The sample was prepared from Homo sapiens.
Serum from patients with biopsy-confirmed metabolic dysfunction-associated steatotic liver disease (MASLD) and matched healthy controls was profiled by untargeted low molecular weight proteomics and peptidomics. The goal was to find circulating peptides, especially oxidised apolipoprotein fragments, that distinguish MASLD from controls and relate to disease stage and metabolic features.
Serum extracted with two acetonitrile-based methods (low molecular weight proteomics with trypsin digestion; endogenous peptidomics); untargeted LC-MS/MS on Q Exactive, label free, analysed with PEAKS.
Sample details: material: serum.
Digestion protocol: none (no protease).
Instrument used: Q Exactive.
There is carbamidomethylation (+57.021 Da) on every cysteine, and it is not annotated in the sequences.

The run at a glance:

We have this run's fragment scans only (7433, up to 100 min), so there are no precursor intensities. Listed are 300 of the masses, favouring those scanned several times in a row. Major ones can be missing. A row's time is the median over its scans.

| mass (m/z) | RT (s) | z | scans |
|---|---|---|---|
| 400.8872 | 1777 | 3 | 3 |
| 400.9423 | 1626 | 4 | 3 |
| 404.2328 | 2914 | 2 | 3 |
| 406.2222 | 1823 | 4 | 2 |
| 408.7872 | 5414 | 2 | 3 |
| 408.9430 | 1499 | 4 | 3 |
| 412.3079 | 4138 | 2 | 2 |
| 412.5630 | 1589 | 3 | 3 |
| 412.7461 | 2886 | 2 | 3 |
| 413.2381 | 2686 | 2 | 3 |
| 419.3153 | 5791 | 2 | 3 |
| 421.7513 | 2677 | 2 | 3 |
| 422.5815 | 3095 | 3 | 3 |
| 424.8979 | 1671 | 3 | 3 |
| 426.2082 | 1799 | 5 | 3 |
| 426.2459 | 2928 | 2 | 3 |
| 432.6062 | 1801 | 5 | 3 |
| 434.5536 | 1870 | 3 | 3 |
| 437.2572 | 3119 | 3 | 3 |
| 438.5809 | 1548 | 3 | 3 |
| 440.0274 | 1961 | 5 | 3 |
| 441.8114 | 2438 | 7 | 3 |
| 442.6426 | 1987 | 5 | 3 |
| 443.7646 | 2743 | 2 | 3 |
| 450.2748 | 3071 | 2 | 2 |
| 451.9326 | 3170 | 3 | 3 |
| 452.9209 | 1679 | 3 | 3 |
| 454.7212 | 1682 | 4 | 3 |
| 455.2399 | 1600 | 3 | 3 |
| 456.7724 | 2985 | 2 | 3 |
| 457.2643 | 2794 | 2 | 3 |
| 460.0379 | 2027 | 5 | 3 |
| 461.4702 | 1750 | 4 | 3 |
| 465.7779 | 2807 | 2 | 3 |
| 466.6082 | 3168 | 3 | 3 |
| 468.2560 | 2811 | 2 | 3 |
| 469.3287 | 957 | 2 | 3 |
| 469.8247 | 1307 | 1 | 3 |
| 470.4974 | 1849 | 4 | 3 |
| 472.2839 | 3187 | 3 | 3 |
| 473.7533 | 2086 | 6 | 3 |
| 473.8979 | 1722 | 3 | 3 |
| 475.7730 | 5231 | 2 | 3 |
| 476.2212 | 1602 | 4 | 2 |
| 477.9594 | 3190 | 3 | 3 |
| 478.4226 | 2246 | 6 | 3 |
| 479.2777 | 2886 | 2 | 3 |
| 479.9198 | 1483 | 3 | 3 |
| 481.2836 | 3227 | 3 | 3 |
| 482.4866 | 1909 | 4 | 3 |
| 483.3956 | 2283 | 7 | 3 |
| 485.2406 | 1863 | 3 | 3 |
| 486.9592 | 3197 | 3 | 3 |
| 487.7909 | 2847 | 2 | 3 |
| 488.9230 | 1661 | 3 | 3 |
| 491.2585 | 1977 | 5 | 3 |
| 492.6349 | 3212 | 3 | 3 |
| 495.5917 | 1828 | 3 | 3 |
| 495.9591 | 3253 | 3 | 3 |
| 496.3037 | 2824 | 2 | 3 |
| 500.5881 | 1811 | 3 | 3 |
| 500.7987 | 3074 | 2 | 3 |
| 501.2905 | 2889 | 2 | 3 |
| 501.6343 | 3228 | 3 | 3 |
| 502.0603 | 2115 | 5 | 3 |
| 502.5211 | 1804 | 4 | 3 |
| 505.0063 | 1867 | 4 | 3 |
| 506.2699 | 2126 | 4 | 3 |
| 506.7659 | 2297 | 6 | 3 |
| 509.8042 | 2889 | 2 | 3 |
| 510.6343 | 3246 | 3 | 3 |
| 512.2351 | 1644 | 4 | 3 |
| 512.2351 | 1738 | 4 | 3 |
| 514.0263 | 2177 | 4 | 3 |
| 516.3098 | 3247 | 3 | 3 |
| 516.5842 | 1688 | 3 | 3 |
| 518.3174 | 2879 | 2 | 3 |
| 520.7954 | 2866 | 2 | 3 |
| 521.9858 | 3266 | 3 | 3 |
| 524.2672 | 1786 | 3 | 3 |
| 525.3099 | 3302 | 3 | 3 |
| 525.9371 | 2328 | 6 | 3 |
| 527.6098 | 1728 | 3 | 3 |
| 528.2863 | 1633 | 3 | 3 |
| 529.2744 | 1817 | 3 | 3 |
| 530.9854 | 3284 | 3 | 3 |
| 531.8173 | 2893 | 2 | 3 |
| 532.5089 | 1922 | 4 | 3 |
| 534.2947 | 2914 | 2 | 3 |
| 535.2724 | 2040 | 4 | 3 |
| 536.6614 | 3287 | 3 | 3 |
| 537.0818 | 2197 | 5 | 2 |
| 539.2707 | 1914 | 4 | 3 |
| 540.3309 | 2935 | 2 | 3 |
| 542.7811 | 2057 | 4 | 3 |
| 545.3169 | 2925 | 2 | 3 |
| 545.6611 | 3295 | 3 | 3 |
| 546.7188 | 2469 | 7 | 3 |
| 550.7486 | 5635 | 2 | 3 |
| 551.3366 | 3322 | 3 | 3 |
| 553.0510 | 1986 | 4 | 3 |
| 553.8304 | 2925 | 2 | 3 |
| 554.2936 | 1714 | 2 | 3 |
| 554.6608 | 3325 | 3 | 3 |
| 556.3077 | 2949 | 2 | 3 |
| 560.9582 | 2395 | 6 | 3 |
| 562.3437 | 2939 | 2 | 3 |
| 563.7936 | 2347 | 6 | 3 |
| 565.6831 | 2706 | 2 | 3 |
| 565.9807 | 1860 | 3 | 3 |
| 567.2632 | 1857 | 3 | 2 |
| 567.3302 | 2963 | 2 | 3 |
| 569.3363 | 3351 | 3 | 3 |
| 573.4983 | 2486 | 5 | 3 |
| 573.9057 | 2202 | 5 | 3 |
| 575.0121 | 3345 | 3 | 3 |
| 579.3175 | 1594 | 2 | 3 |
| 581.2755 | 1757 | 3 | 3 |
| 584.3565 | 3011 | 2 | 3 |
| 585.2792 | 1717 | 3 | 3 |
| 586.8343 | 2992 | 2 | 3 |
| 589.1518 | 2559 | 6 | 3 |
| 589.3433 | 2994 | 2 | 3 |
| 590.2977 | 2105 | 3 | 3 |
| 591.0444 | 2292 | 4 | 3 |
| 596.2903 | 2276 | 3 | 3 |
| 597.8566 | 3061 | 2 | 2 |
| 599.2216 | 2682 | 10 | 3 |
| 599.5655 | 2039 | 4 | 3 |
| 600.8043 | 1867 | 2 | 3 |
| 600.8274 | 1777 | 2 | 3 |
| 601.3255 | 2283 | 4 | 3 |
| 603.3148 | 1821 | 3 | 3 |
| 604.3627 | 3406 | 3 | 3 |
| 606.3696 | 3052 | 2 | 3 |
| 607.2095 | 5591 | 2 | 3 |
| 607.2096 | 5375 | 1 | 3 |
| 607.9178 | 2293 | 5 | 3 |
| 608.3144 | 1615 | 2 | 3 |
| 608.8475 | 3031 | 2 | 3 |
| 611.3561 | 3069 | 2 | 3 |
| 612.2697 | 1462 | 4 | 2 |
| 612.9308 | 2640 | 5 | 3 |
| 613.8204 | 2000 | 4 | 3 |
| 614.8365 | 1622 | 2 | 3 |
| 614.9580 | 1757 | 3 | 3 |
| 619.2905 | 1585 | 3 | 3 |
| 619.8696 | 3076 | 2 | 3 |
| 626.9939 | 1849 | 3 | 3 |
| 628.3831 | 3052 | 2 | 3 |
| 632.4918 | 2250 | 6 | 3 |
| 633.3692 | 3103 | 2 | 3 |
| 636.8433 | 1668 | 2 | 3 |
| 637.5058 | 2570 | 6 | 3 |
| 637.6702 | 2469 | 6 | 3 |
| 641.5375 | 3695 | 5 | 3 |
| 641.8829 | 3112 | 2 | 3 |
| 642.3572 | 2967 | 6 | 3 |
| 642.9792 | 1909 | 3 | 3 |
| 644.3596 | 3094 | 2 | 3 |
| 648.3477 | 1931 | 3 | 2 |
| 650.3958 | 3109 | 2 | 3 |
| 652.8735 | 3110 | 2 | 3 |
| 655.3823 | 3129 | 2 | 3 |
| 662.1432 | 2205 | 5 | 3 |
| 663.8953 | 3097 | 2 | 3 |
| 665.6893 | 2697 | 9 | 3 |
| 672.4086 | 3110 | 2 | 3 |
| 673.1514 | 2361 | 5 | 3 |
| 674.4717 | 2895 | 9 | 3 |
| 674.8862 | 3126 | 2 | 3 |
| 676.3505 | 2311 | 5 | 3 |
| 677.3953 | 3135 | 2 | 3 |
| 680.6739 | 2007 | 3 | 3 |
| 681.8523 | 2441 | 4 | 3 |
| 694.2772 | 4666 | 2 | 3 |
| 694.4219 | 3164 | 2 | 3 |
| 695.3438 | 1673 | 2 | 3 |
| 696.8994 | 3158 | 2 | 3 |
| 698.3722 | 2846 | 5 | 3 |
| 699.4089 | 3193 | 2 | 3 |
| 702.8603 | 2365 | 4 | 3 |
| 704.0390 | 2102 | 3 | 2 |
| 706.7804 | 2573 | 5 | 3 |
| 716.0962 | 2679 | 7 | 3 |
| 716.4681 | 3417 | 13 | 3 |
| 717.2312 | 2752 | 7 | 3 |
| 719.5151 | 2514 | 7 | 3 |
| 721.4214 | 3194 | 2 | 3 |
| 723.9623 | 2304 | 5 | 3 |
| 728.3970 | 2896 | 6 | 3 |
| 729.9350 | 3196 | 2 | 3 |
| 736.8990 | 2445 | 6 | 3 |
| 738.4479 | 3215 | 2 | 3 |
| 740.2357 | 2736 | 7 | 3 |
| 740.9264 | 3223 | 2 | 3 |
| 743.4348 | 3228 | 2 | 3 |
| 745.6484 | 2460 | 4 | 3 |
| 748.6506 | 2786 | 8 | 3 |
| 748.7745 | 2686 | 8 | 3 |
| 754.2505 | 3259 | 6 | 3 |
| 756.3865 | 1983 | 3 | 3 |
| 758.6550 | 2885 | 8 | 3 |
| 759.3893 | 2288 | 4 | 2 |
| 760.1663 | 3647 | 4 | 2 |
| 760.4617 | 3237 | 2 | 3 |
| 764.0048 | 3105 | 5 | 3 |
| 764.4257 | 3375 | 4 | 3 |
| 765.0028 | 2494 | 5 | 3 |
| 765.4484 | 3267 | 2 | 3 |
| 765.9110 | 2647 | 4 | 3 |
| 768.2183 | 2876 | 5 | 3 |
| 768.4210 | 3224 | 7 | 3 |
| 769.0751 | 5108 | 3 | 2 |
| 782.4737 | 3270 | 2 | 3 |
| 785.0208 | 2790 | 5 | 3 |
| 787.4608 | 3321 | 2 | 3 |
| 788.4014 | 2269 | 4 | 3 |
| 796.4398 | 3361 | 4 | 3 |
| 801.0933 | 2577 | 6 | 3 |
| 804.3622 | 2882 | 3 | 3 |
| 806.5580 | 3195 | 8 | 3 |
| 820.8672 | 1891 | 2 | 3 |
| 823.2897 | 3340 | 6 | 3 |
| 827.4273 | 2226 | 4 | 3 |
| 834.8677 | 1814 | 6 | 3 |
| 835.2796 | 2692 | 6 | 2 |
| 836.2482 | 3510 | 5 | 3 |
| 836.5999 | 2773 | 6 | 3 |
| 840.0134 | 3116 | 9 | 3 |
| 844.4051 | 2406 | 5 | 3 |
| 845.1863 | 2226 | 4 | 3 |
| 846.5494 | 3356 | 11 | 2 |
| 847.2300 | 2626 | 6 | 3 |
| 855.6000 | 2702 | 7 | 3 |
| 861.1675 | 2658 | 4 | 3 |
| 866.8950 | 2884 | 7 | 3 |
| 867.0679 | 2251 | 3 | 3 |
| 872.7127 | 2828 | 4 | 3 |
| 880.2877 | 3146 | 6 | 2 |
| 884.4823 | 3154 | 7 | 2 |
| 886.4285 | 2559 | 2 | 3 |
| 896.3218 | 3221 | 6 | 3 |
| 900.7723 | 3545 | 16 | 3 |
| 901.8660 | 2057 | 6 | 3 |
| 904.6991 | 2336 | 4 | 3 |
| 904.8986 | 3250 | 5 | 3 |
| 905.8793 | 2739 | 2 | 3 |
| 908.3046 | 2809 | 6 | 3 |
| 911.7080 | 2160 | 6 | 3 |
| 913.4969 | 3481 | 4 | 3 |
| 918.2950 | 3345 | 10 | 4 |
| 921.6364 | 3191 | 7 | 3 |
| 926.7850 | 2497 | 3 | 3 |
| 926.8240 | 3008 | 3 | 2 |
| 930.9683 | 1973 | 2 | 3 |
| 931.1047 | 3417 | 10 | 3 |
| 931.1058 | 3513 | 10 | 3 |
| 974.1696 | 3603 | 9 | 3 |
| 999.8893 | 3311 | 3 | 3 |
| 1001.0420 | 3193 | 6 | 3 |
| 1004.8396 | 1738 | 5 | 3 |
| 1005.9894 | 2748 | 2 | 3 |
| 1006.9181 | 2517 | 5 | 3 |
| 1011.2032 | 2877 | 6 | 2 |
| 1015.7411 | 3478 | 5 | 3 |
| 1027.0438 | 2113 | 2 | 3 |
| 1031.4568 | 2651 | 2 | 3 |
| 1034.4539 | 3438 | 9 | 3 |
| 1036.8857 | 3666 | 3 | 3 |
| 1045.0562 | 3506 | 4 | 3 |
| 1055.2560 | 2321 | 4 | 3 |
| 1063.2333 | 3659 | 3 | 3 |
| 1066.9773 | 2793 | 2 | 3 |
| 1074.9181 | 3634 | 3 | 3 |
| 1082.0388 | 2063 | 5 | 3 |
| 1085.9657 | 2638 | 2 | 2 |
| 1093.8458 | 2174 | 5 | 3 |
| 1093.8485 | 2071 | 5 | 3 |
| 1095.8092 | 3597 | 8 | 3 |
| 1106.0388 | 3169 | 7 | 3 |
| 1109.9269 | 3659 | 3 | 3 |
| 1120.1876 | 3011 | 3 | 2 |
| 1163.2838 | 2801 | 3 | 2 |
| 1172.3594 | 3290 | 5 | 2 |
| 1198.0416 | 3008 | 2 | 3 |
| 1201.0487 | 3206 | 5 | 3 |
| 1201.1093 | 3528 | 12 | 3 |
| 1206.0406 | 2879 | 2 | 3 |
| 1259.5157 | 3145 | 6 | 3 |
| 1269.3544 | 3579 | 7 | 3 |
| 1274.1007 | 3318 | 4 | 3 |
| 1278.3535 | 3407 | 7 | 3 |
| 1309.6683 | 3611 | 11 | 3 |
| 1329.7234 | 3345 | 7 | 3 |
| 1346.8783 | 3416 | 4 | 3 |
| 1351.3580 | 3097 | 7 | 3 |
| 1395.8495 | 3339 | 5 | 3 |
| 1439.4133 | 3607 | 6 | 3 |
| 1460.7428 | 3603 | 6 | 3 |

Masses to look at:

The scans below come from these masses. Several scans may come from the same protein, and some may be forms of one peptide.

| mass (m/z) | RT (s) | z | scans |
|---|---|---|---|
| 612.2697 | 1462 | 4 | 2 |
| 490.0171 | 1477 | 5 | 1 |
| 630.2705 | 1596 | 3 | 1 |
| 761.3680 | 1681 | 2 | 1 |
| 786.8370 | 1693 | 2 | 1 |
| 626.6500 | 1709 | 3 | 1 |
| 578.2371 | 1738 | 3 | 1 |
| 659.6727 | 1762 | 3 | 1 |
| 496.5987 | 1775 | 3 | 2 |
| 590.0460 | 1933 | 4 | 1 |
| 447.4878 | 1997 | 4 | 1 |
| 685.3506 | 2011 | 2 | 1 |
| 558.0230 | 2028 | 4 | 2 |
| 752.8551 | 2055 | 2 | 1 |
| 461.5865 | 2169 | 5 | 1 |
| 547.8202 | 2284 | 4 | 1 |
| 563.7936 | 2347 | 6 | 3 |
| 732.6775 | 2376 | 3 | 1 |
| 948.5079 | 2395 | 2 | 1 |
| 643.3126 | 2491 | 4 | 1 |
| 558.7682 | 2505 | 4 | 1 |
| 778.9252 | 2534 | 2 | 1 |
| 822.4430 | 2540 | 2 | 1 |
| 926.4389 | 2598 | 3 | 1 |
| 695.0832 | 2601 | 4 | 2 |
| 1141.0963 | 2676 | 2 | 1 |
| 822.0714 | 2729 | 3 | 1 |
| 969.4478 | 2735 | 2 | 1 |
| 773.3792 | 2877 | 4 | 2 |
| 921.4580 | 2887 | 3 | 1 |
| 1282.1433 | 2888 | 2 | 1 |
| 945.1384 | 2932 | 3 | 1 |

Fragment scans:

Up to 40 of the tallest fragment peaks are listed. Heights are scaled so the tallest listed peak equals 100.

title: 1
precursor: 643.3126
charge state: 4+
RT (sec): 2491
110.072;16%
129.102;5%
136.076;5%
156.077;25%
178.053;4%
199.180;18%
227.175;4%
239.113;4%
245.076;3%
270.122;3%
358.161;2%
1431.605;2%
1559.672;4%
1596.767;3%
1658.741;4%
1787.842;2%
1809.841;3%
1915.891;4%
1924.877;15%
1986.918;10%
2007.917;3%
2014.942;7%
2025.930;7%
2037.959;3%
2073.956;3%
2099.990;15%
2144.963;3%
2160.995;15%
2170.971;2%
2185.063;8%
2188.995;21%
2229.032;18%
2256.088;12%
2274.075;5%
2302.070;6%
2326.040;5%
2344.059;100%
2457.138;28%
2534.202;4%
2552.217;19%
Interpretation: IIDELFQDRFFTREPQDTYH
Confidence in the match: 0.90
Source protein: Clusterin (CLU, P10909)
Peaks accounted for: Imm-H (110.072), Imm-Y (136.076), y1 (156.077), a2 (199.180), b2 (227.175), int(DE) (245.076), int(IDE) (358.161), y15 (1986.918), y16 (2099.990), y17 (2229.032), y18-H2O (2326.040), y18 (2344.059), y19 (2457.138)

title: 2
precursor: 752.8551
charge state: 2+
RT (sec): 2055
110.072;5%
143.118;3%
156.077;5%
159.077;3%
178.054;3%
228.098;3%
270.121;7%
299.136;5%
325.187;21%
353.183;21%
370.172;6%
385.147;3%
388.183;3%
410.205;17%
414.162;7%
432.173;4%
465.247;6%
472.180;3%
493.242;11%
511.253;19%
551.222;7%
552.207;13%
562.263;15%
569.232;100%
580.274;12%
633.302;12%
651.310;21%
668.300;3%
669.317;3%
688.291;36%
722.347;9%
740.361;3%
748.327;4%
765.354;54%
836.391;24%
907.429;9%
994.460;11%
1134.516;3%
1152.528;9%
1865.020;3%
Interpretation: [Gln->pyro-Glu]-QAAVGTSAAPVPSDNH
Confidence in the match: 0.99
Source protein: Apolipoprotein E (APOE, P02649)
Peaks accounted for: Imm-H (110.072), y1 (156.077), int(GT) (159.077), y2 (270.121), a4 (325.187), b4 (353.183), y3 (385.147), b5 (410.205), int(PSDN) (414.162), y4 (472.180), b6-H2O (493.242), b6 (511.253), y5-H2O (551.222), y5-NH3 (552.207), y5 (569.232), b7-H2O (580.274), b8-H2O (651.310), y6 (668.300), b8 (669.317), b9-H2O (722.347), b9 (740.361), y7-NH3 (748.327), y7 (765.354), y8 (836.391), y9 (907.429), y10 (994.460), y12-H2O (1134.516), y12 (1152.528)

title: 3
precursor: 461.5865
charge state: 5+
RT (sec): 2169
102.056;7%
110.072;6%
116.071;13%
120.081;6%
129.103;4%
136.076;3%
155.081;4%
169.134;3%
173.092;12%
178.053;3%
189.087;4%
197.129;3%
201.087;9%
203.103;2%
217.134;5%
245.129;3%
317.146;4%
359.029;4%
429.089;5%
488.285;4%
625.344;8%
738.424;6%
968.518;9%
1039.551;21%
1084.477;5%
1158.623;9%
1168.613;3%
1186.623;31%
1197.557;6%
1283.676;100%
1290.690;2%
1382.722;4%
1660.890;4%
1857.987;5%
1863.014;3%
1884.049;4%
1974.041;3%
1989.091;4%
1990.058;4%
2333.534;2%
Interpretation: unassigned

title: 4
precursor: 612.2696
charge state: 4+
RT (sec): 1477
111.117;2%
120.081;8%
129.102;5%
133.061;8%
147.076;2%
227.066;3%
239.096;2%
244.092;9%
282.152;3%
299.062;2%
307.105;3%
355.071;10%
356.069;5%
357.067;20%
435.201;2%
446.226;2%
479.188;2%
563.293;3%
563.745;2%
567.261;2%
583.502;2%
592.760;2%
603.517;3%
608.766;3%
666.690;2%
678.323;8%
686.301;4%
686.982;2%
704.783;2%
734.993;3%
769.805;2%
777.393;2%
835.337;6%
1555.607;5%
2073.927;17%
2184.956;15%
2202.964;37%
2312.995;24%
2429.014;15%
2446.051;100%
Interpretation: DQESCKGRCTEGFNVDKKCQ
Confidence in the match: 0.99
Source protein: Vitronectin (VTN, P04004)
Peaks accounted for: Imm-F (120.081), y1 (147.076), b2-NH3 (227.066), b2 (244.092), y4++ (282.152), y2 (307.105), y3 (435.201), y4 (563.293), y5 (678.323), b12++ (704.783), y18+++ (734.993), b13-NH3++ (769.805), y6 (777.393), b14++ (835.337), y17 (2073.927), y18-H2O (2184.956), y18 (2202.964), y19-H2O (2312.995), prec (2446.051)

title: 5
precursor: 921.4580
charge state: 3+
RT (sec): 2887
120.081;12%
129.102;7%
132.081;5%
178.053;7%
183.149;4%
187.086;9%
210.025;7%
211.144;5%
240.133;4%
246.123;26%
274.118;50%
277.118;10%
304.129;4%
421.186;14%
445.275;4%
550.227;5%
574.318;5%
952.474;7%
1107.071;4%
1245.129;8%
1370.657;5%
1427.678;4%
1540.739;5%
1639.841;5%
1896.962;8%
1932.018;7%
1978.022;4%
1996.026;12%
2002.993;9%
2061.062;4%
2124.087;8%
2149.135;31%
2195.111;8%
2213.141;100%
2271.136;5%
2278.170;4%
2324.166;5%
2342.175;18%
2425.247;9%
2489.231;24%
Interpretation: SWFEPLVEDM[Oxidation]QRQWAGLVEKVQA
Confidence in the match: 0.90
Source protein: Apolipoprotein E (APOE, P02649)
Peaks accounted for: Imm-F (120.081), int(PL-CO) (183.149), int(PL) (211.144), a2 (246.123), b2 (274.118), int(FE) (277.118), b3 (421.186), y4 (445.275), b4 (550.227), y5 (574.318), y16++ (952.474), y19++ (1107.071), y21++ (1245.129), y17 (2002.993), y19-CH4SO (2149.135), y19-H2O (2195.111), y19 (2213.141), y20-CH4SO (2278.170), y20-H2O (2324.166), y20 (2342.175), y21-CH4SO (2425.247), y21 (2489.231)

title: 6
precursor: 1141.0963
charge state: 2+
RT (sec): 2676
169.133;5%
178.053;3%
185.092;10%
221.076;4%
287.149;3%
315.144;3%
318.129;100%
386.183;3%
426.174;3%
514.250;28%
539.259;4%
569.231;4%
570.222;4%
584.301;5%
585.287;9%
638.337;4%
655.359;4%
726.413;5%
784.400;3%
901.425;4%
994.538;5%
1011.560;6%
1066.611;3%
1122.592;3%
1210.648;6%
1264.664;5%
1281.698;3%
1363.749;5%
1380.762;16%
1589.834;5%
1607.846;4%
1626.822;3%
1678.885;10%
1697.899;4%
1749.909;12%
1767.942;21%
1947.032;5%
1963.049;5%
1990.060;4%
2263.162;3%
Interpretation: QWAGLVEKVQAAVGTSAAPVPSD
Confidence in the match: 0.99
Source protein: Apolipoprotein E (APOE, P02649)
Peaks accounted for: int(PS) (185.092), y2 (221.076), a2 (287.149), b2 (315.144), y3 (318.129), b3 (386.183), b4-NH3 (426.174), y5 (514.250), b5-NH3 (539.259), y6 (585.287), b6-NH3 (638.337), b6 (655.359), b7 (784.400), y10 (901.425), b9-NH3 (994.538), b9 (1011.560), b10-NH3 (1122.592), b11 (1210.648), b12-NH3 (1264.664), b12 (1281.698), b13-NH3 (1363.749), b13 (1380.762), b16-H2O (1607.846), y17 (1626.822), b17-H2O (1678.885), b18-H2O (1749.909), b18 (1767.942), b20-NH3 (1947.032)

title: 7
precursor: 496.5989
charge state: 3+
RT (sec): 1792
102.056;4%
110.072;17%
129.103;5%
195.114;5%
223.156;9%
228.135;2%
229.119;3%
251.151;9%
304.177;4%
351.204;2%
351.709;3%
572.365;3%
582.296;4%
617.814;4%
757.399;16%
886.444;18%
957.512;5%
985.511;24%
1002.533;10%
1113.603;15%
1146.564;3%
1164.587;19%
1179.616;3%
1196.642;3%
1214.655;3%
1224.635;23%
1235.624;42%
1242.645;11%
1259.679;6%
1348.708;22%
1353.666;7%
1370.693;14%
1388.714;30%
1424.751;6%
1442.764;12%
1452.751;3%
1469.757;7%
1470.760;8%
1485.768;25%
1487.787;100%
Interpretation: TRDRLDEVKEQV
Confidence in the match: 0.99
Source protein: Apolipoprotein E (APOE, P02649)
Peaks accounted for: Imm-E (102.056), y2-H2O (228.135), y2-NH3 (229.119), b6 (757.399), b7 (886.444), a8 (957.512), b8 (985.511), b9 (1113.603), a10 (1214.655), b10-H2O (1224.635), b10 (1242.645), b11-NH3 (1353.666), b11 (1370.693), prec (1487.787)

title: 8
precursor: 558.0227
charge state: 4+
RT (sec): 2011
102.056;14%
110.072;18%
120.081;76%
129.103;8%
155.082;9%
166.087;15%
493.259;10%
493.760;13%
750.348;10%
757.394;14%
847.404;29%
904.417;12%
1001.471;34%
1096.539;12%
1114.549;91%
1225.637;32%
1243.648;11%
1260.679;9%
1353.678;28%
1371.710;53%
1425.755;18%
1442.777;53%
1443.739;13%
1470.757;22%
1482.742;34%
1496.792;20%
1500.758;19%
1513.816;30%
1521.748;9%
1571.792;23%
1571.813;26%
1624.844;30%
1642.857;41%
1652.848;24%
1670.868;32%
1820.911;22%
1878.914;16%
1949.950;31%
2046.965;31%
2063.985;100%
Interpretation: DAHKSEVAHRFKDLGEENF
Confidence in the match: 0.60
Source protein: Albumin (ALB, P02768), if the peptide is right
Peaks accounted for: Imm-E (102.056), Imm-H (110.072), Imm-F (120.081), y1 (166.087), b7-NH3 (750.348), b10-NH3 (1114.549), b13 (1521.748), b16 (1820.911), b17 (1949.950), b18-NH3 (2046.965), b18 (2063.985)

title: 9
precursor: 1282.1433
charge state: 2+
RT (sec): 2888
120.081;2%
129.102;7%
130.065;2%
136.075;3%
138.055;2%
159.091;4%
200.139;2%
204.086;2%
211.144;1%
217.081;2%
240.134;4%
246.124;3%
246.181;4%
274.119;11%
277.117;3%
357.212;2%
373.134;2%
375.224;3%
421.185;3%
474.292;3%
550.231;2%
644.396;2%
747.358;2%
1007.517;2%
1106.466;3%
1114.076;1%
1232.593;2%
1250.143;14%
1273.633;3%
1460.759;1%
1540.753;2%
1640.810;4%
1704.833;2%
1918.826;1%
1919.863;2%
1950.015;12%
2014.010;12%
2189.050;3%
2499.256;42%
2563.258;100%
Compared with scan 5, this peptide measures about 199.08 Da lighter. Recurring here: that scan's b2, b3 and b4. Moved by the same mass, divided by the ion's charge: that scan's y19++ to 1007.517 (y17++ here).
Interpretation: SWFEPLVEDM[Oxidation]QRQWAGLVEKV
Confidence in the match: 0.90
Source protein: Apolipoprotein E (APOE, P02649)
Peaks accounted for: Imm-F (120.081), Imm-W (159.091), a2 (246.124), y2 (246.181), b2 (274.119), y3-H2O (357.212), y3 (375.224), b3 (421.185), y4 (474.292), b4 (550.231), y6 (644.396), y17++ (1007.517), prec-NH3++ (1273.633), y12 (1460.759), y14 (1704.833), b15 (1919.863), y17 (2014.010), b18 (2189.050), prec (2563.258)

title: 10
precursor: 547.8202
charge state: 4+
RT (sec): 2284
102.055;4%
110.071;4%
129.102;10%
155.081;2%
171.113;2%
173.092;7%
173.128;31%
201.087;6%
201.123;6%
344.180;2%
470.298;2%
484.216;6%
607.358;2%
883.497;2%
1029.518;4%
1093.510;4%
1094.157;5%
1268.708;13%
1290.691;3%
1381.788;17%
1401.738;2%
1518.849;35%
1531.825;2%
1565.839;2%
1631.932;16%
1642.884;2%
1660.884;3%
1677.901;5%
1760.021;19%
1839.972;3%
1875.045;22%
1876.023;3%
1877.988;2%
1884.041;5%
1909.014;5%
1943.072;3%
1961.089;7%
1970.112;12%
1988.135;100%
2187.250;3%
Interpretation: SILDKLHLTQRPTLNRPVS
Confidence in the match: 0.90
Source protein: Inhibin beta C chain (INHBC, P55103)
Peaks accounted for: Imm-H (110.071), a2 (173.128), b2 (201.123), int(ILDK) (470.298), y8 (883.497), y11 (1268.708), y12 (1381.788), y13 (1518.849), y14 (1631.932), y15 (1760.021), y16 (1875.045), y17-H2O (1970.112), y17 (1988.135)

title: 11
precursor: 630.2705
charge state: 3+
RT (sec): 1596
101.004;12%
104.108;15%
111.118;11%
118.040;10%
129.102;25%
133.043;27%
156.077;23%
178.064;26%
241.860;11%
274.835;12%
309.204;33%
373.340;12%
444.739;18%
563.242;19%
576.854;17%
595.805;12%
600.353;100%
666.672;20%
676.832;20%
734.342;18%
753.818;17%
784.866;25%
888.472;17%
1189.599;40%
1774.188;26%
Interpretation: CCTDYTAECKPQVTR
Confidence in the match: 0.90
Source protein: Vitronectin (VTN, P04004)
Peaks accounted for: a1 (133.043), y7++ (444.739), y5 (600.353), y11++ (676.832), y12++ (734.342), y13++ (784.866), y7 (888.472), y10 (1189.599)

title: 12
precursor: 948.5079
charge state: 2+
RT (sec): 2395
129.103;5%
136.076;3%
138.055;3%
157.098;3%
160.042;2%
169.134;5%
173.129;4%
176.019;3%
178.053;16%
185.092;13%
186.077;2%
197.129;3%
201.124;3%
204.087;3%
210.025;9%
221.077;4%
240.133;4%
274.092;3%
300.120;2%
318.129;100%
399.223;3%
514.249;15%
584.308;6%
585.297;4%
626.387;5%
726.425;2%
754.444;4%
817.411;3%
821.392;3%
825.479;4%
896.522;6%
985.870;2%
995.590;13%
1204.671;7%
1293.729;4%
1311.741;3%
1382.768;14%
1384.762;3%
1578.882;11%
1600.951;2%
Relative to scan 6, this peptide measures about 385.18 Da lighter. The peaks in common include scan 6's y2, y3, y5 and y6. Moved by the same mass: scan 6's b7 to 399.223 (b4 here), b9 to 626.387 (b6 here), b11 to 825.479 (b8 here), b12 to 896.522 (b9 here), b13 to 995.590 (b10 here).
Interpretation: GLVEKVQAAVGTSAAPVPSD
Confidence in the match: 0.99
Source protein: Apolipoprotein E (APOE, P02649)
Peaks accounted for: int(VG-CO) (129.103), int(VG) (157.098), int(PV-CO) (169.134), int(PS) (185.092), int(PV) (197.129), y2 (221.077), int(AAP) (240.133), y3-H2O (300.120), y3 (318.129), b4 (399.223), y5 (514.249), y6 (585.297), b6 (626.387), b7 (754.444), b8 (825.479), b9 (896.522), b10 (995.590), b14-H2O (1293.729), b14 (1311.741), b15 (1382.768), b17 (1578.882)

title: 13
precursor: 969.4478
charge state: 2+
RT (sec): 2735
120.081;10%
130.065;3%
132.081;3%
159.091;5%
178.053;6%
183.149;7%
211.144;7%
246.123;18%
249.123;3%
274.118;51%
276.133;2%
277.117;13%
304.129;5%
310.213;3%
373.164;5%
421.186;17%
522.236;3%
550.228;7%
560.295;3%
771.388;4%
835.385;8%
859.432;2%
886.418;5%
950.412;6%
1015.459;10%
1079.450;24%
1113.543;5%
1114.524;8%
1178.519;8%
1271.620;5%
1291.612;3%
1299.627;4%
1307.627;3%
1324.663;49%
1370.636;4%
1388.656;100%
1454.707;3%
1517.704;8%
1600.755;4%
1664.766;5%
Compared with scan 9, this peptide measures about 625.39 Da lighter. Shared peaks include that scan's b2, b3 and b4. Moved by the same mass: scan 9's y12 to 835.385 (y6 here), y14 to 1079.450 (y8 here).
Interpretation: SWFEPLVEDM[Oxidation]QRQWA
Confidence in the match: 0.99
Source protein: Apolipoprotein E (APOE, P02649)
Peaks accounted for: Imm-F (120.081), Imm-W (159.091), int(PL-CO) (183.149), int(PL) (211.144), a2 (246.123), int(FE-CO) (249.123), b2 (274.118), y2 (276.133), int(FE) (277.117), int(PLV) (310.213), b3 (421.186), a4 (522.236), b4 (550.228), y4 (560.295), y6-CH4SO (771.388), y6 (835.385), b7 (859.432), y7-CH4SO (886.418), y7 (950.412), y8-CH4SO (1015.459), y8 (1079.450), y9-CH4SO (1114.524), y9 (1178.519), y10 (1291.612), y11-CH4SO (1324.663), y11-H2O (1370.636), y11 (1388.656), y12 (1517.704), y13 (1664.766)

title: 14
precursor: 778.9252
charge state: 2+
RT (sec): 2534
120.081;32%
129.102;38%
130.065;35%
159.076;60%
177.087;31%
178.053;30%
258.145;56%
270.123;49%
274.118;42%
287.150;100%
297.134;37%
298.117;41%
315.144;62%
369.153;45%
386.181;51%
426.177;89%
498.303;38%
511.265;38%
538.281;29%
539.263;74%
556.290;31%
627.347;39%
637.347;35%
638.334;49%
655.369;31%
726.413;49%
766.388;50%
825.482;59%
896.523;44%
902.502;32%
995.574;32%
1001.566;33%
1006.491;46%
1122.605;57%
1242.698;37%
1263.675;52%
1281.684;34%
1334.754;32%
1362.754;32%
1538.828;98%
Against scan 6, this peptide measures about 724.34 Da lighter. Recurring here: scan 6's b2, b3, b6 and b12. Shifted by that mass: scan 6's y10 to 177.087 (y2 here).
Interpretation: QWAGLVEKVQAAVGT
Confidence in the match: 0.90
Source protein: Apolipoprotein E (APOE, P02649)
Peaks accounted for: y2-H2O (159.076), y2 (177.087), y3-H2O (258.145), a2 (287.150), b2-H2O (297.134), b2-NH3 (298.117), b2 (315.144), b3-NH3 (369.153), b3 (386.181), b4-NH3 (426.177), b5-H2O (538.281), b5-NH3 (539.263), b5 (556.290), y7-H2O (627.347), b6-H2O (637.347), b6-NH3 (638.334), b6 (655.369), b7-H2O (766.388), y9 (902.502), y10 (1001.566), b10-NH3 (1122.605), y13 (1242.698), b12-H2O (1263.675), b12 (1281.684), b13-H2O (1362.754)

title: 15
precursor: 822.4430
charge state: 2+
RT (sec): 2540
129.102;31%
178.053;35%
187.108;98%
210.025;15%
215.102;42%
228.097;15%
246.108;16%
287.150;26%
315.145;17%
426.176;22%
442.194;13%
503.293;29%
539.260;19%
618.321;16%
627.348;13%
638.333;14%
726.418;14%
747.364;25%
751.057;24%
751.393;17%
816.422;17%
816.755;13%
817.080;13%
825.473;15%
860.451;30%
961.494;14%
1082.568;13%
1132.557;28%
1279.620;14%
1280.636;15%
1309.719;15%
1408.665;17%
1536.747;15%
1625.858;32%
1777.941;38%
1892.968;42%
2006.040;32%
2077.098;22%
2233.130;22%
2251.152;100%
Interpretation: QWAGLVEKVQAAVGTS
Confidence in the match: 0.60
Source protein: Apolipoprotein E (APOE, P02649), if the peptide is right
Peaks accounted for: y3-H2O (246.108), a2 (287.150), b2 (315.145), b4-NH3 (426.176), b5-NH3 (539.260), b6-NH3 (638.333)
Likely also present: DVSSALDKLKEFGNTLEDKARE/3 at m/z 822.43, with b2 (215.102), y4 (503.293), y5 (618.321), y6 (747.364), y7 (860.451), y8 (961.494), y10 (1132.557), y11 (1279.620), y12 (1408.665), y15 (1777.941), y16 (1892.968), y18 (2077.098), y20 (2251.152)

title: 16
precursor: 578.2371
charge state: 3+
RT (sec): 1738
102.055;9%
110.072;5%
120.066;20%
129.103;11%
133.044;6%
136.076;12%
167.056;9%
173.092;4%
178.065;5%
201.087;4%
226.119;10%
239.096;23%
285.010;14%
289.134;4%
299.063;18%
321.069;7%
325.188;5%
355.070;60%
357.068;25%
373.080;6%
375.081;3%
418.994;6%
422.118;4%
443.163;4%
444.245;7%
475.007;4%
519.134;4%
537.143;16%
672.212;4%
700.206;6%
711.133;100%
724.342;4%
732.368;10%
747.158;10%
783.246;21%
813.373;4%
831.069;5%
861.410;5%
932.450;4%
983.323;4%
Interpretation: CCTDYTAECKPQVT
Confidence in the match: 0.99
Source protein: Vitronectin (VTN, P04004)
Peaks accounted for: y1-H2O (102.055), y1 (120.066), a1 (133.044), Imm-Y (136.076), b2 (321.069), int(PQV) (325.188), b3 (422.118), y4 (444.245), b4-H2O (519.134), b4 (537.143), a5 (672.212), b5 (700.206), y6 (732.368), b6-H2O (783.246), y7 (861.410), y8 (932.450), b8-H2O (983.323)

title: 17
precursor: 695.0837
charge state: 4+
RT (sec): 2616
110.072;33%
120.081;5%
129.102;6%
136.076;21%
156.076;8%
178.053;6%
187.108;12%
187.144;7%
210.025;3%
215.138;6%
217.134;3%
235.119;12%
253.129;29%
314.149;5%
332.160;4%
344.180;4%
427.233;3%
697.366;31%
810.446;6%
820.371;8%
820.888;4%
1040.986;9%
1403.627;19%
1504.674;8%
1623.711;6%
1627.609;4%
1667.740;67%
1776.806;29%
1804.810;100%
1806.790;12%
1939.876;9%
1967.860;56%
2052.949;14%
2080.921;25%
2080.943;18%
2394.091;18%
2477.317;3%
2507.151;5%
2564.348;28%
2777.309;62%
Interpretation: [Gln->pyro-Glu]-QDRFFTREPQDTYHYLPFSLPH
Confidence in the match: 0.90
Source protein: Clusterin (CLU, P10909)
Peaks accounted for: Imm-H (110.072), Imm-F (120.081), Imm-Y (136.076), y1 (156.076), y2-H2O (235.119), y2 (253.129), int(PFS-H2O) (314.149), int(PFS) (332.160), y6 (697.366), y7 (810.446), b16++ (1040.986), b11 (1403.627), b12 (1504.674), b13 (1667.740), a14 (1776.806), b14 (1804.810), a15 (1939.876), b15 (1967.860), a16 (2052.949), b16 (2080.943), b19-H2O (2394.091), b20-H2O (2507.151), prec (2777.309)

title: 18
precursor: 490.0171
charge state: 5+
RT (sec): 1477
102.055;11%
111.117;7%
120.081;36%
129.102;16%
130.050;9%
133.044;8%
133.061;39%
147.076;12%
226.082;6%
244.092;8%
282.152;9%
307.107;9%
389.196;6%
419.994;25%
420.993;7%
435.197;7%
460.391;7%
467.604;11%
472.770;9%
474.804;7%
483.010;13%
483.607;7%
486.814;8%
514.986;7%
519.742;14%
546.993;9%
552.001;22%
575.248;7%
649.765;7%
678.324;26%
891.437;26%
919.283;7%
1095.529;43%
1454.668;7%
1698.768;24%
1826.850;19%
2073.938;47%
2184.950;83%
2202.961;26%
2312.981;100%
The same neutral mass as scan 4, in a different charge state and at about the same time. Shared peaks include scan 4's b2, y1, y2, y3, y4++, y5, y17 and y18.
Interpretation: DQESCKGRCTEGFNVDKKCQ
Confidence in the match: 0.99
Source protein: Vitronectin (VTN, P04004)
Peaks accounted for: Imm-E (102.055), Imm-F (120.081), y1-NH3 (130.050), Imm-C(cam) (133.044), y1 (147.076), b2-H2O (226.082), b2 (244.092), y4++ (282.152), y2 (307.107), y6++ (389.196), y3 (435.197), y5 (678.324), y7 (891.437), y9 (1095.529), y14 (1698.768), y15 (1826.850), y17 (2073.938), y18-H2O (2184.950), y18 (2202.961), y19-H2O (2312.981)

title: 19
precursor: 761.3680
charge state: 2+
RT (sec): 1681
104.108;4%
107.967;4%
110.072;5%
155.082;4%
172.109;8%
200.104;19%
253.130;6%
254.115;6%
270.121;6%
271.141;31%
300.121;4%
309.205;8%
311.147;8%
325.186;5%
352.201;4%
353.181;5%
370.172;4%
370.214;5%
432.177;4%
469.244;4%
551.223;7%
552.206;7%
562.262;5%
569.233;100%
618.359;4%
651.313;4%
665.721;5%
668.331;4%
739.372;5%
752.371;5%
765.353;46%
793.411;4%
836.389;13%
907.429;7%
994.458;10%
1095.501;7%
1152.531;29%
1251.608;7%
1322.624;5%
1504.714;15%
Compared with scan 2, this peptide measures about 17.03 Da heavier. Recurring here: scan 2's y2, y5, y7, y8, y9, y10 and y12. Shifted by that mass: that scan's b4 to 370.214.
Interpretation: QAAVGTSAAPVPSDNH
Confidence in the match: 0.99
Source protein: Apolipoprotein E (APOE, P02649)
Peaks accounted for: Imm-H (110.072), a2 (172.109), b2 (200.104), b3-H2O (253.130), b3-NH3 (254.115), y2 (270.121), b3 (271.141), int(PSD) (300.121), b4-H2O (352.201), b4-NH3 (353.181), b4 (370.214), y5-H2O (551.223), y5-NH3 (552.206), y5 (569.233), b8-H2O (668.331), b9-H2O (739.372), prec-H2O++ (752.371), y7 (765.353), y8 (836.389), y9 (907.429), y10 (994.458), y11 (1095.501), y12 (1152.531), y13 (1251.608), y14 (1322.624)

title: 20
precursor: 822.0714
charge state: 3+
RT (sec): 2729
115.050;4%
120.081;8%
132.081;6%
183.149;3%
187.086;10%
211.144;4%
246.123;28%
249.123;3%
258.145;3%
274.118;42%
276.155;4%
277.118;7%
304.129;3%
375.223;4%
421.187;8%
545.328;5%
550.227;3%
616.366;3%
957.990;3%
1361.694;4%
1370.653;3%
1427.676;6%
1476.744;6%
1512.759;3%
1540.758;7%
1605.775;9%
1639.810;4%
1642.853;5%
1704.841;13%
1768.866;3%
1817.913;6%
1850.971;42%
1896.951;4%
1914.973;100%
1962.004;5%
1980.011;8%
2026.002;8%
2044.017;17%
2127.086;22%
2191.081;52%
Against scan 9, this peptide measures about 99.08 Da lighter. Recurring here: scan 9's b2, b3 and b4. Moved by the same mass, divided by the ion's charge: scan 9's y4 to 375.223 (y3 here), y6 to 545.328 (y5 here), y12 to 1361.694 (y11 here), y14 to 1605.775 (y13 here), y17++ to 957.990 (y16++ here).
Interpretation: SWFEPLVEDM[Oxidation]QRQWAGLVEK
Confidence in the match: 0.98
Source protein: Apolipoprotein E (APOE, P02649)
Peaks accounted for: Imm-F (120.081), int(PL-CO) (183.149), int(PL) (211.144), a2 (246.123), int(FE-CO) (249.123), y2-H2O (258.145), b2 (274.118), y2 (276.155), int(FE) (277.118), y3 (375.223), b3 (421.187), y5 (545.328), b4 (550.227), y6 (616.366), y16++ (957.990), y11 (1361.694), y13 (1605.775), y14 (1704.841), y15 (1817.913), y16-CH4SO (1850.971), y16-H2O (1896.951), y16 (1914.973), y17-CH4SO (1980.011), y17-H2O (2026.002), y17 (2044.017), y18-CH4SO (2127.086), y18 (2191.081)

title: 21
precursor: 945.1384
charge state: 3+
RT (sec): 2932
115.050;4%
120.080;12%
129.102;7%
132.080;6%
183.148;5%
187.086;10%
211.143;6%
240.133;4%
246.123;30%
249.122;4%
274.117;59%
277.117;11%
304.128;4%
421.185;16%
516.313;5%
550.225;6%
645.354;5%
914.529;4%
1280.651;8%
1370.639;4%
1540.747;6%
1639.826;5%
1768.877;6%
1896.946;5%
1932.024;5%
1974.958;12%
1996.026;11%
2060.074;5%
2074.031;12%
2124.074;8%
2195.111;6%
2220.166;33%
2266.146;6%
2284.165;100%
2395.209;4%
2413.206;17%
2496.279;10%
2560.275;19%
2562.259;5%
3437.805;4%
Relative to scan 5, this peptide measures about 71.04 Da heavier. The peaks in common include scan 5's b2, b3 and b4. Shifted by that mass: that scan's y4 to 516.313 (y5 here), y5 to 645.354 (y6 here), y17 to 2074.031 (y18 here), y19 to 2284.165 (y20 here), y20 to 2413.206 (y21 here).
Interpretation: SWFEPLVEDM[Oxidation]QRQWAGLVEKVQAA
Confidence in the match: 0.90
Source protein: Apolipoprotein E (APOE, P02649)
Peaks accounted for: Imm-F (120.080), int(PL-CO) (183.148), int(PL) (211.143), a2 (246.123), int(FE-CO) (249.122), b2 (274.117), int(FE) (277.117), b3 (421.185), y5 (516.313), b4 (550.225), y6 (645.354), y9 (914.529), y22++ (1280.651), y17 (1974.958), y18 (2074.031), y20-CH4SO (2220.166), y20-H2O (2266.146), y20 (2284.165), y21-H2O (2395.209), y21 (2413.206), y22-CH4SO (2496.279), y22 (2560.275)

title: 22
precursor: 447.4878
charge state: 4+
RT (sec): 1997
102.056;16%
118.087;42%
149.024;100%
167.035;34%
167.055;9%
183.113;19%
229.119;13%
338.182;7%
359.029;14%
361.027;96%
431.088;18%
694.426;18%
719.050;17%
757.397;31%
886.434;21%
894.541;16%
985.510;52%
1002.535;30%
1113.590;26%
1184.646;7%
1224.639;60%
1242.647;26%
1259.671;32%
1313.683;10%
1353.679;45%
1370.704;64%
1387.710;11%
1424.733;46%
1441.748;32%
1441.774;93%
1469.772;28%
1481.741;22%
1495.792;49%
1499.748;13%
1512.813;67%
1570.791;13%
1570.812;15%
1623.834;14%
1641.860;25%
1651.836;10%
Against scan 7, this peptide measures about 299.15 Da heavier. Shared peaks include scan 7's b6, b7, b8, b10 and b11.
Interpretation: TRDRLDEVKEQVAEV
Confidence in the match: 0.99
Source protein: Apolipoprotein E (APOE, P02649)
Peaks accounted for: Imm-E (102.056), y1 (118.087), y2-H2O (229.119), b6 (757.397), b7 (886.434), b8 (985.510), b10-H2O (1224.639), b10 (1242.647), b11-NH3 (1353.679), b11 (1370.704), a12 (1441.774), b12 (1469.772), b14-H2O (1651.836)

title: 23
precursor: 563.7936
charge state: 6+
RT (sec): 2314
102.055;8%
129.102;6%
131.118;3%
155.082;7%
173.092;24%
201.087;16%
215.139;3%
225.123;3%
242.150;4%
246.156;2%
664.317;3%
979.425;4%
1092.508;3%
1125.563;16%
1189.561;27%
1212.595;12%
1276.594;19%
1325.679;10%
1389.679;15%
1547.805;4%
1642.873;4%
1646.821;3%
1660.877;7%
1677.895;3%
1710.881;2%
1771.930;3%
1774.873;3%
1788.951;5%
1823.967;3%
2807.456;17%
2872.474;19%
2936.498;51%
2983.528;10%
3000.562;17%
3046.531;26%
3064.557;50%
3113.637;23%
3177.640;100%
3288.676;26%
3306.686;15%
Interpretation: unassigned

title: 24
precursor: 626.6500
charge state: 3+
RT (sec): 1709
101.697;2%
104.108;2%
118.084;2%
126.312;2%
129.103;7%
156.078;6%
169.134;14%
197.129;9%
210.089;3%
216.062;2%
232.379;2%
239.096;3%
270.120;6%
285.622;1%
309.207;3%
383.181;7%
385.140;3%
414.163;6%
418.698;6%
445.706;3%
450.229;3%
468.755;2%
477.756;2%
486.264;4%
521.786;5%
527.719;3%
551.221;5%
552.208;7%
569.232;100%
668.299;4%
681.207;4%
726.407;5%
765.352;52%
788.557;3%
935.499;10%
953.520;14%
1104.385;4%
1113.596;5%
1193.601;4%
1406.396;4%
Relative to scan 19, the neutral mass is about 356.21 Da heavier. Shared peaks include that scan's y2, y5 and y7. Shifted by that mass: scan 19's b4 to 726.407 (b7 here).
Interpretation: EKVQAAVGTSAAPVPSDNH
Confidence in the match: 0.99
Source protein: Apolipoprotein E (APOE, P02649)
Peaks accounted for: y1 (156.078), int(PV-CO) (169.134), int(PV) (197.129), y2 (270.120), y7++ (383.181), y3 (385.140), int(PSDN) (414.163), y8++ (418.698), y9-NH3++ (445.706), b10-NH3++ (477.756), b10++ (486.264), b11++ (521.786), y5-H2O (551.221), y5-NH3 (552.208), y5 (569.232), y6 (668.299), b7 (726.407), y7 (765.352), b10-H2O (953.520), b12 (1113.596), b13-NH3 (1193.601)

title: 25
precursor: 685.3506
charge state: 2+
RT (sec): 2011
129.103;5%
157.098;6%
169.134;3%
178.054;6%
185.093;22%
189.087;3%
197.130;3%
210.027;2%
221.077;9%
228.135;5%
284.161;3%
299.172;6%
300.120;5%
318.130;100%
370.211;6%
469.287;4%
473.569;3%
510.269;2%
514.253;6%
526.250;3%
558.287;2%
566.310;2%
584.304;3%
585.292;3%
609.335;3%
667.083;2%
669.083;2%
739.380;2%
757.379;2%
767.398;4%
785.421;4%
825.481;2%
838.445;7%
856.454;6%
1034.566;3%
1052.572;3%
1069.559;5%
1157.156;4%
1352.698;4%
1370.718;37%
Relative to scan 12, the neutral mass is about 526.31 Da lighter. The peaks in common include scan 12's y2, y3, y5 and y6. Shifted by that mass: scan 12's b7 to 228.135 (b2 here), b8 to 299.172 (b3 here), b9 to 370.211 (b4 here), b14 to 785.421 (b9 here), b15 to 856.454 (b10 here).
Interpretation: VQAAVGTSAAPVPSD
Confidence in the match: 0.99
Source protein: Apolipoprotein E (APOE, P02649)
Peaks accounted for: int(VG-CO) (129.103), int(VG) (157.098), int(PV-CO) (169.134), int(PS) (185.093), int(TS) (189.087), int(PV) (197.130), y2 (221.077), b2 (228.135), int(VPS) (284.161), b3 (299.172), y3-H2O (300.120), y3 (318.130), b4 (370.211), y5 (514.253), y6 (585.292), b7-H2O (609.335), b9 (785.421), b10-H2O (838.445), b10 (856.454), b12-H2O (1034.566), b12 (1052.572)

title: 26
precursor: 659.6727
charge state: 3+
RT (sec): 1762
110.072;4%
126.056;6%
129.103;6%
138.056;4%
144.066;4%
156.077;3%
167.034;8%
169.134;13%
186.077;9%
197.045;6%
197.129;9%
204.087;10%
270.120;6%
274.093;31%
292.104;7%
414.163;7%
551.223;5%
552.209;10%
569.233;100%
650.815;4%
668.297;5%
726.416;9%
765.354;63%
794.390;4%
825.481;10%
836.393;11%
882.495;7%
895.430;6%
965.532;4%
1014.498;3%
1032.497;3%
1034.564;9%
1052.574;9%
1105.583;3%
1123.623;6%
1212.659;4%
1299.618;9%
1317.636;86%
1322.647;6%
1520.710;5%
Against scan 24, the neutral mass is about 99.07 Da heavier. Shared peaks include scan 24's y1, y2, y5, y6 and y7. Moved by the same mass: scan 24's b7 to 825.481 (b8 here), b12 to 1212.659 (b13 here).
Interpretation: VEKVQAAVGTSAAPVPSDNH
Confidence in the match: 0.99
Source protein: Apolipoprotein E (APOE, P02649)
Peaks accounted for: Imm-H (110.072), y1 (156.077), int(PV-CO) (169.134), int(PV) (197.129), y2 (270.120), int(PSDN) (414.163), y5-H2O (551.223), y5-NH3 (552.209), y5 (569.233), y6 (668.297), b7 (726.416), y7 (765.354), b8 (825.481), y8 (836.393), b11-H2O (1052.574), b12-H2O (1123.623), b13 (1212.659), y14 (1322.647)

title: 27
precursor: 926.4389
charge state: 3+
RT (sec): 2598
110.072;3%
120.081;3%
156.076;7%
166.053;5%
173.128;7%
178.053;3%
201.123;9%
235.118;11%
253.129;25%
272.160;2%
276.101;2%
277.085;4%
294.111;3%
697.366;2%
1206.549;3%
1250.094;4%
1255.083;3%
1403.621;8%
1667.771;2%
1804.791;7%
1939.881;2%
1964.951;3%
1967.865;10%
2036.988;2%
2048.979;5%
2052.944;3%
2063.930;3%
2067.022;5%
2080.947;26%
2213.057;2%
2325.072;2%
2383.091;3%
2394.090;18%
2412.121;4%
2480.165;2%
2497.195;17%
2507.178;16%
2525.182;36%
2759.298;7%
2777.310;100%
The same neutral mass as scan 17, in a different charge state and at about the same time. Shared peaks include that scan's b11, b14, b15, b16, y1, y2 and y6.
Interpretation: [Gln->pyro-Glu]-QDRFFTREPQDTYHYLPFSLPH
Confidence in the match: 0.90
Source protein: Clusterin (CLU, P10909)
Peaks accounted for: Imm-H (110.072), Imm-F (120.081), y1 (156.076), int(SL-CO) (173.128), int(SL) (201.123), y2-H2O (235.118), y2 (253.129), y6 (697.366), b19++ (1206.549), b11 (1403.621), b14 (1804.791), a15 (1939.881), b15 (1967.865), a16 (2052.944), b16-NH3 (2063.930), b16 (2080.947), b18 (2325.072), b19-H2O (2394.090), b19 (2412.121), a20 (2497.195), b20-H2O (2507.178), b20 (2525.182), prec (2777.310)

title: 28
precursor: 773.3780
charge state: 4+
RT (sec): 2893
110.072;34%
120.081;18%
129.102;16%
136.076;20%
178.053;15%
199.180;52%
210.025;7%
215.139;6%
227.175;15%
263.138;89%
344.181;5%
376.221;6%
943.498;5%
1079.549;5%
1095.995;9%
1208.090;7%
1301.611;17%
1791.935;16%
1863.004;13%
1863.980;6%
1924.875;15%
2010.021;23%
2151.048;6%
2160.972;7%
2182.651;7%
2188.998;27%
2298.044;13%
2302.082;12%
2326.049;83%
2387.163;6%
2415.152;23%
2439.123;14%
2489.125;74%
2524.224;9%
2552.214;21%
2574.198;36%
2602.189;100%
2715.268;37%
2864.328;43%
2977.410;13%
Relative to scan 1, the neutral mass is about 520.26 Da heavier. Recurring here: scan 1's b2. Moved by the same mass: scan 1's y18 to 2864.328 (y22 here), y19 to 2977.410 (y23 here).
Interpretation: IIDELFQDRFFTREPQDTYHYLPF
Confidence in the match: 0.90
Source protein: Clusterin (CLU, P10909)
Peaks accounted for: Imm-H (110.072), Imm-F (120.081), Imm-Y (136.076), a2 (199.180), b2 (227.175), y2 (263.138), y3 (376.221), b19++ (1208.090), b17 (2151.048), a19 (2387.163), b19 (2415.152), a20 (2524.224), b20 (2552.214), b21 (2715.268), y22 (2864.328), y23 (2977.410)

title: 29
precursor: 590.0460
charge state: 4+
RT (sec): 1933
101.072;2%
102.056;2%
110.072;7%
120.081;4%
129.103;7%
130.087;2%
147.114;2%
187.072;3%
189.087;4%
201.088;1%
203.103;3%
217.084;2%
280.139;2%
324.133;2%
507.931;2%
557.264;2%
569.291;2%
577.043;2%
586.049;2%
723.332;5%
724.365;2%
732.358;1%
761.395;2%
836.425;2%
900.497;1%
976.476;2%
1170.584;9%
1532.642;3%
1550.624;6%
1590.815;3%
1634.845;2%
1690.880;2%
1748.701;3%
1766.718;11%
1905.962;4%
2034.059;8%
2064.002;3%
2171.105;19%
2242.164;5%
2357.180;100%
Interpretation: DAHKSEVAHRFKDLGEENFK
Confidence in the match: 0.99
Source protein: Albumin (ALB, P02768)
Peaks accounted for: Imm-E (102.056), Imm-H (110.072), Imm-F (120.081), y1-H2O (129.103), y1-NH3 (130.087), y1 (147.114), b2 (187.072), b8+++ (280.139), b3 (324.133), b13+++ (507.931), y6 (723.332), y18+++ (724.365), b13++ (761.395), y7 (836.425), y13 (1590.815), b14 (1634.845), y16 (1905.962), y17 (2034.059), b18 (2064.002), y18 (2171.105), y19 (2242.164), prec (2357.180)

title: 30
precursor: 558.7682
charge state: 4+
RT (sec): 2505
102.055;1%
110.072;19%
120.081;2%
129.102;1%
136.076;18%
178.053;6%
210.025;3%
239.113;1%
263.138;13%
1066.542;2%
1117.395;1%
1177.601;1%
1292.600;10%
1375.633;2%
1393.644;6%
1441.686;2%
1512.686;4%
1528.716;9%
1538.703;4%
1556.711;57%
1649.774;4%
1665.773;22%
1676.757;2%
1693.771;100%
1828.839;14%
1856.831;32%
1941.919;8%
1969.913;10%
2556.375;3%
Compared with scan 28, the neutral mass is about 858.44 Da lighter. Recurring here: that scan's y2. Shifted by that mass: that scan's b17 to 1292.600 (b10 here), b19 to 1556.711 (b12 here), b20 to 1693.771 (b13 here), b21 to 1856.831 (b14 here).
Interpretation: DRFFTREPQDTYHYLPF
Confidence in the match: 0.90
Source protein: Clusterin (CLU, P10909)
Peaks accounted for: Imm-E (102.055), Imm-H (110.072), Imm-F (120.081), Imm-Y (136.076), y2 (263.138), b10 (1292.600), b11-H2O (1375.633), b11 (1393.644), a12 (1528.716), b12-H2O (1538.703), b12 (1556.711), a13 (1665.773), b13 (1693.771), a14 (1828.839), b14 (1856.831), a15 (1941.919), b15 (1969.913)

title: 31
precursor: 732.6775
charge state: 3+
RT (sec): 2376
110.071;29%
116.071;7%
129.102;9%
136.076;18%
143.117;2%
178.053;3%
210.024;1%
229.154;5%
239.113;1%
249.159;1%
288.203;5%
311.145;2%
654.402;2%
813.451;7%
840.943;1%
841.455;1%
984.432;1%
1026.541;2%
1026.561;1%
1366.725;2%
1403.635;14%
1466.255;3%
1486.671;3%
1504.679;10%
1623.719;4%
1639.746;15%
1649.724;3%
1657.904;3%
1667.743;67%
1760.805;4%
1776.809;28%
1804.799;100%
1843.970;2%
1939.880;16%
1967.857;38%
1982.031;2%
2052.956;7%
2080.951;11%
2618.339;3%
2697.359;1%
Relative to scan 27, the neutral mass is about 581.28 Da lighter. Recurring here: that scan's b11, b14, b15 and b16.
Interpretation: [Gln->pyro-Glu]-QDRFFTREPQDTYHYLP
Confidence in the match: 0.90
Source protein: Clusterin (CLU, P10909)
Peaks accounted for: Imm-H (110.071), y1 (116.071), Imm-Y (136.076), y2 (229.154), b15++ (984.432), b11 (1403.635), b12-H2O (1486.671), b12 (1504.679), a13 (1639.746), b13-H2O (1649.724), b13 (1667.743), a14 (1776.809), b14 (1804.799), a15 (1939.880), b15 (1967.857), a16 (2052.956), b16 (2080.951)

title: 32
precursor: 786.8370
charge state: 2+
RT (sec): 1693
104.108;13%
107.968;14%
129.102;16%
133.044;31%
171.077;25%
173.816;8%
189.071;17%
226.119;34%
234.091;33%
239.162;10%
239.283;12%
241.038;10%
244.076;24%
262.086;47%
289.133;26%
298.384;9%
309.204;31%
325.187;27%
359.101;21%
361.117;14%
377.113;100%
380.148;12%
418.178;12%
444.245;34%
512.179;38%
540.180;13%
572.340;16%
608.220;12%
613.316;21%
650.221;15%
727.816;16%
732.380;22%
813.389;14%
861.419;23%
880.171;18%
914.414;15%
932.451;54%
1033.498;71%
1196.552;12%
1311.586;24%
Against scan 16, the neutral mass is about 160.03 Da lighter. Shared peaks include scan 16's y4, y6, y7 and y8. Shifted by that mass: that scan's b3 to 262.086 (b2 here), b4 to 377.113 (b3 here), b5 to 540.180 (b4 here).
Interpretation: CTDYTAECKPQVT
Confidence in the match: 0.99
Source protein: Vitronectin (VTN, P04004)
Peaks accounted for: a1 (133.044), int(PQ) (226.119), a2 (234.091), b2-H2O (244.076), b2 (262.086), int(CK) (289.133), int(PQV) (325.187), b3-H2O (359.101), int(AEC) (361.117), b3 (377.113), int(TDY) (380.148), int(ECK) (418.178), y4 (444.245), a4 (512.179), b4 (540.180), y5 (572.340), y6 (732.380), y7 (861.419), y8 (932.451), y9 (1033.498), y10 (1196.552), y11 (1311.586)

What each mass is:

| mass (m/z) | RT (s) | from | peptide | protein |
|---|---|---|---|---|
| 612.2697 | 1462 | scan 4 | DQESCKGRCTEGFNVDKKCQ | VTN |
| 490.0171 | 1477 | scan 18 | DQESCKGRCTEGFNVDKKCQ | VTN |
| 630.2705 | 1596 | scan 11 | CCTDYTAECKPQVTR | VTN |
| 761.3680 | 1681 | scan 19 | QAAVGTSAAPVPSDNH | APOE |
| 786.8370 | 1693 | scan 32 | CTDYTAECKPQVT | VTN |
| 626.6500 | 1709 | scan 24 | EKVQAAVGTSAAPVPSDNH | APOE |
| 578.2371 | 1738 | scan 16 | CCTDYTAECKPQVT | VTN |
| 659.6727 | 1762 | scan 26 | VEKVQAAVGTSAAPVPSDNH | APOE |
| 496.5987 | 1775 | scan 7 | TRDRLDEVKEQV | APOE |
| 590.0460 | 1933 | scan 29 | DAHKSEVAHRFKDLGEENFK | ALB |
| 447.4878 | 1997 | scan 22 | TRDRLDEVKEQVAEV | APOE |
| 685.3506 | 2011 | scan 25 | VQAAVGTSAAPVPSD | APOE |
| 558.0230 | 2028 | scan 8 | DAHKSEVAHRFKDLGEENF (uncertain) | ALB, if the peptide is right |
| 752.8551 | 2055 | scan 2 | [Gln->pyro-Glu]-QAAVGTSAAPVPSDNH | APOE |
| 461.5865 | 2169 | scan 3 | unlabelled | - |
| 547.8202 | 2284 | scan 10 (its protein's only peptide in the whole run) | SILDKLHLTQRPTLNRPVS | INHBC (rests on one peptide) |
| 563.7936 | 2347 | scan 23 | unlabelled | - |
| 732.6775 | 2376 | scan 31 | [Gln->pyro-Glu]-QDRFFTREPQDTYHYLP | CLU |
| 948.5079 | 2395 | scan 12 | GLVEKVQAAVGTSAAPVPSD | APOE |
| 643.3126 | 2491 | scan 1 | IIDELFQDRFFTREPQDTYH | CLU |
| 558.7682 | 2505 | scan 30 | DRFFTREPQDTYHYLPF | CLU |
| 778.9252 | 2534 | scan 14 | QWAGLVEKVQAAVGT | APOE |
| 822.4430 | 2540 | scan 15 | QWAGLVEKVQAAVGTS (uncertain) | APOE, if the peptide is right |
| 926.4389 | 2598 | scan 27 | [Gln->pyro-Glu]-QDRFFTREPQDTYHYLPFSLPH | CLU |
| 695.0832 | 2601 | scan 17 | [Gln->pyro-Glu]-QDRFFTREPQDTYHYLPFSLPH | CLU |
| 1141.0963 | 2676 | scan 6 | QWAGLVEKVQAAVGTSAAPVPSD | APOE |
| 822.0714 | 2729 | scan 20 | SWFEPLVEDM[Oxidation]QRQWAGLVEK | APOE |
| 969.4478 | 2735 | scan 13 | SWFEPLVEDM[Oxidation]QRQWA | APOE |
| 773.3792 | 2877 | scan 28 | IIDELFQDRFFTREPQDTYHYLPF | CLU |
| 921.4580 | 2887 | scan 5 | SWFEPLVEDM[Oxidation]QRQWAGLVEKVQA | APOE |
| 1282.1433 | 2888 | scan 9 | SWFEPLVEDM[Oxidation]QRQWAGLVEKV | APOE |
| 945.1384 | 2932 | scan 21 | SWFEPLVEDM[Oxidation]QRQWAGLVEKVQAA | APOE |

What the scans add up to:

- Scans 1, 17, 27, 28, 30 and 31: 5 peptides of Clusterin (CLU, P10909). These scans cover residues 186-213 of its 449 residues.
- Scans 2, 5, 6, 7, 9, 12, 13, 14, 19, 20, 21, 22, 24, 25 and 26: 14 peptides of Apolipoprotein E (APOE, P02649). These scans cover residues 243-257 and 281-317 of its 317 residues. Scan 15 may belong here too.
- Scans 4, 11, 16, 18 and 32: 4 peptides of Vitronectin (VTN, P04004). These scans cover residues 20-39 and 50-64 of its 478 residues.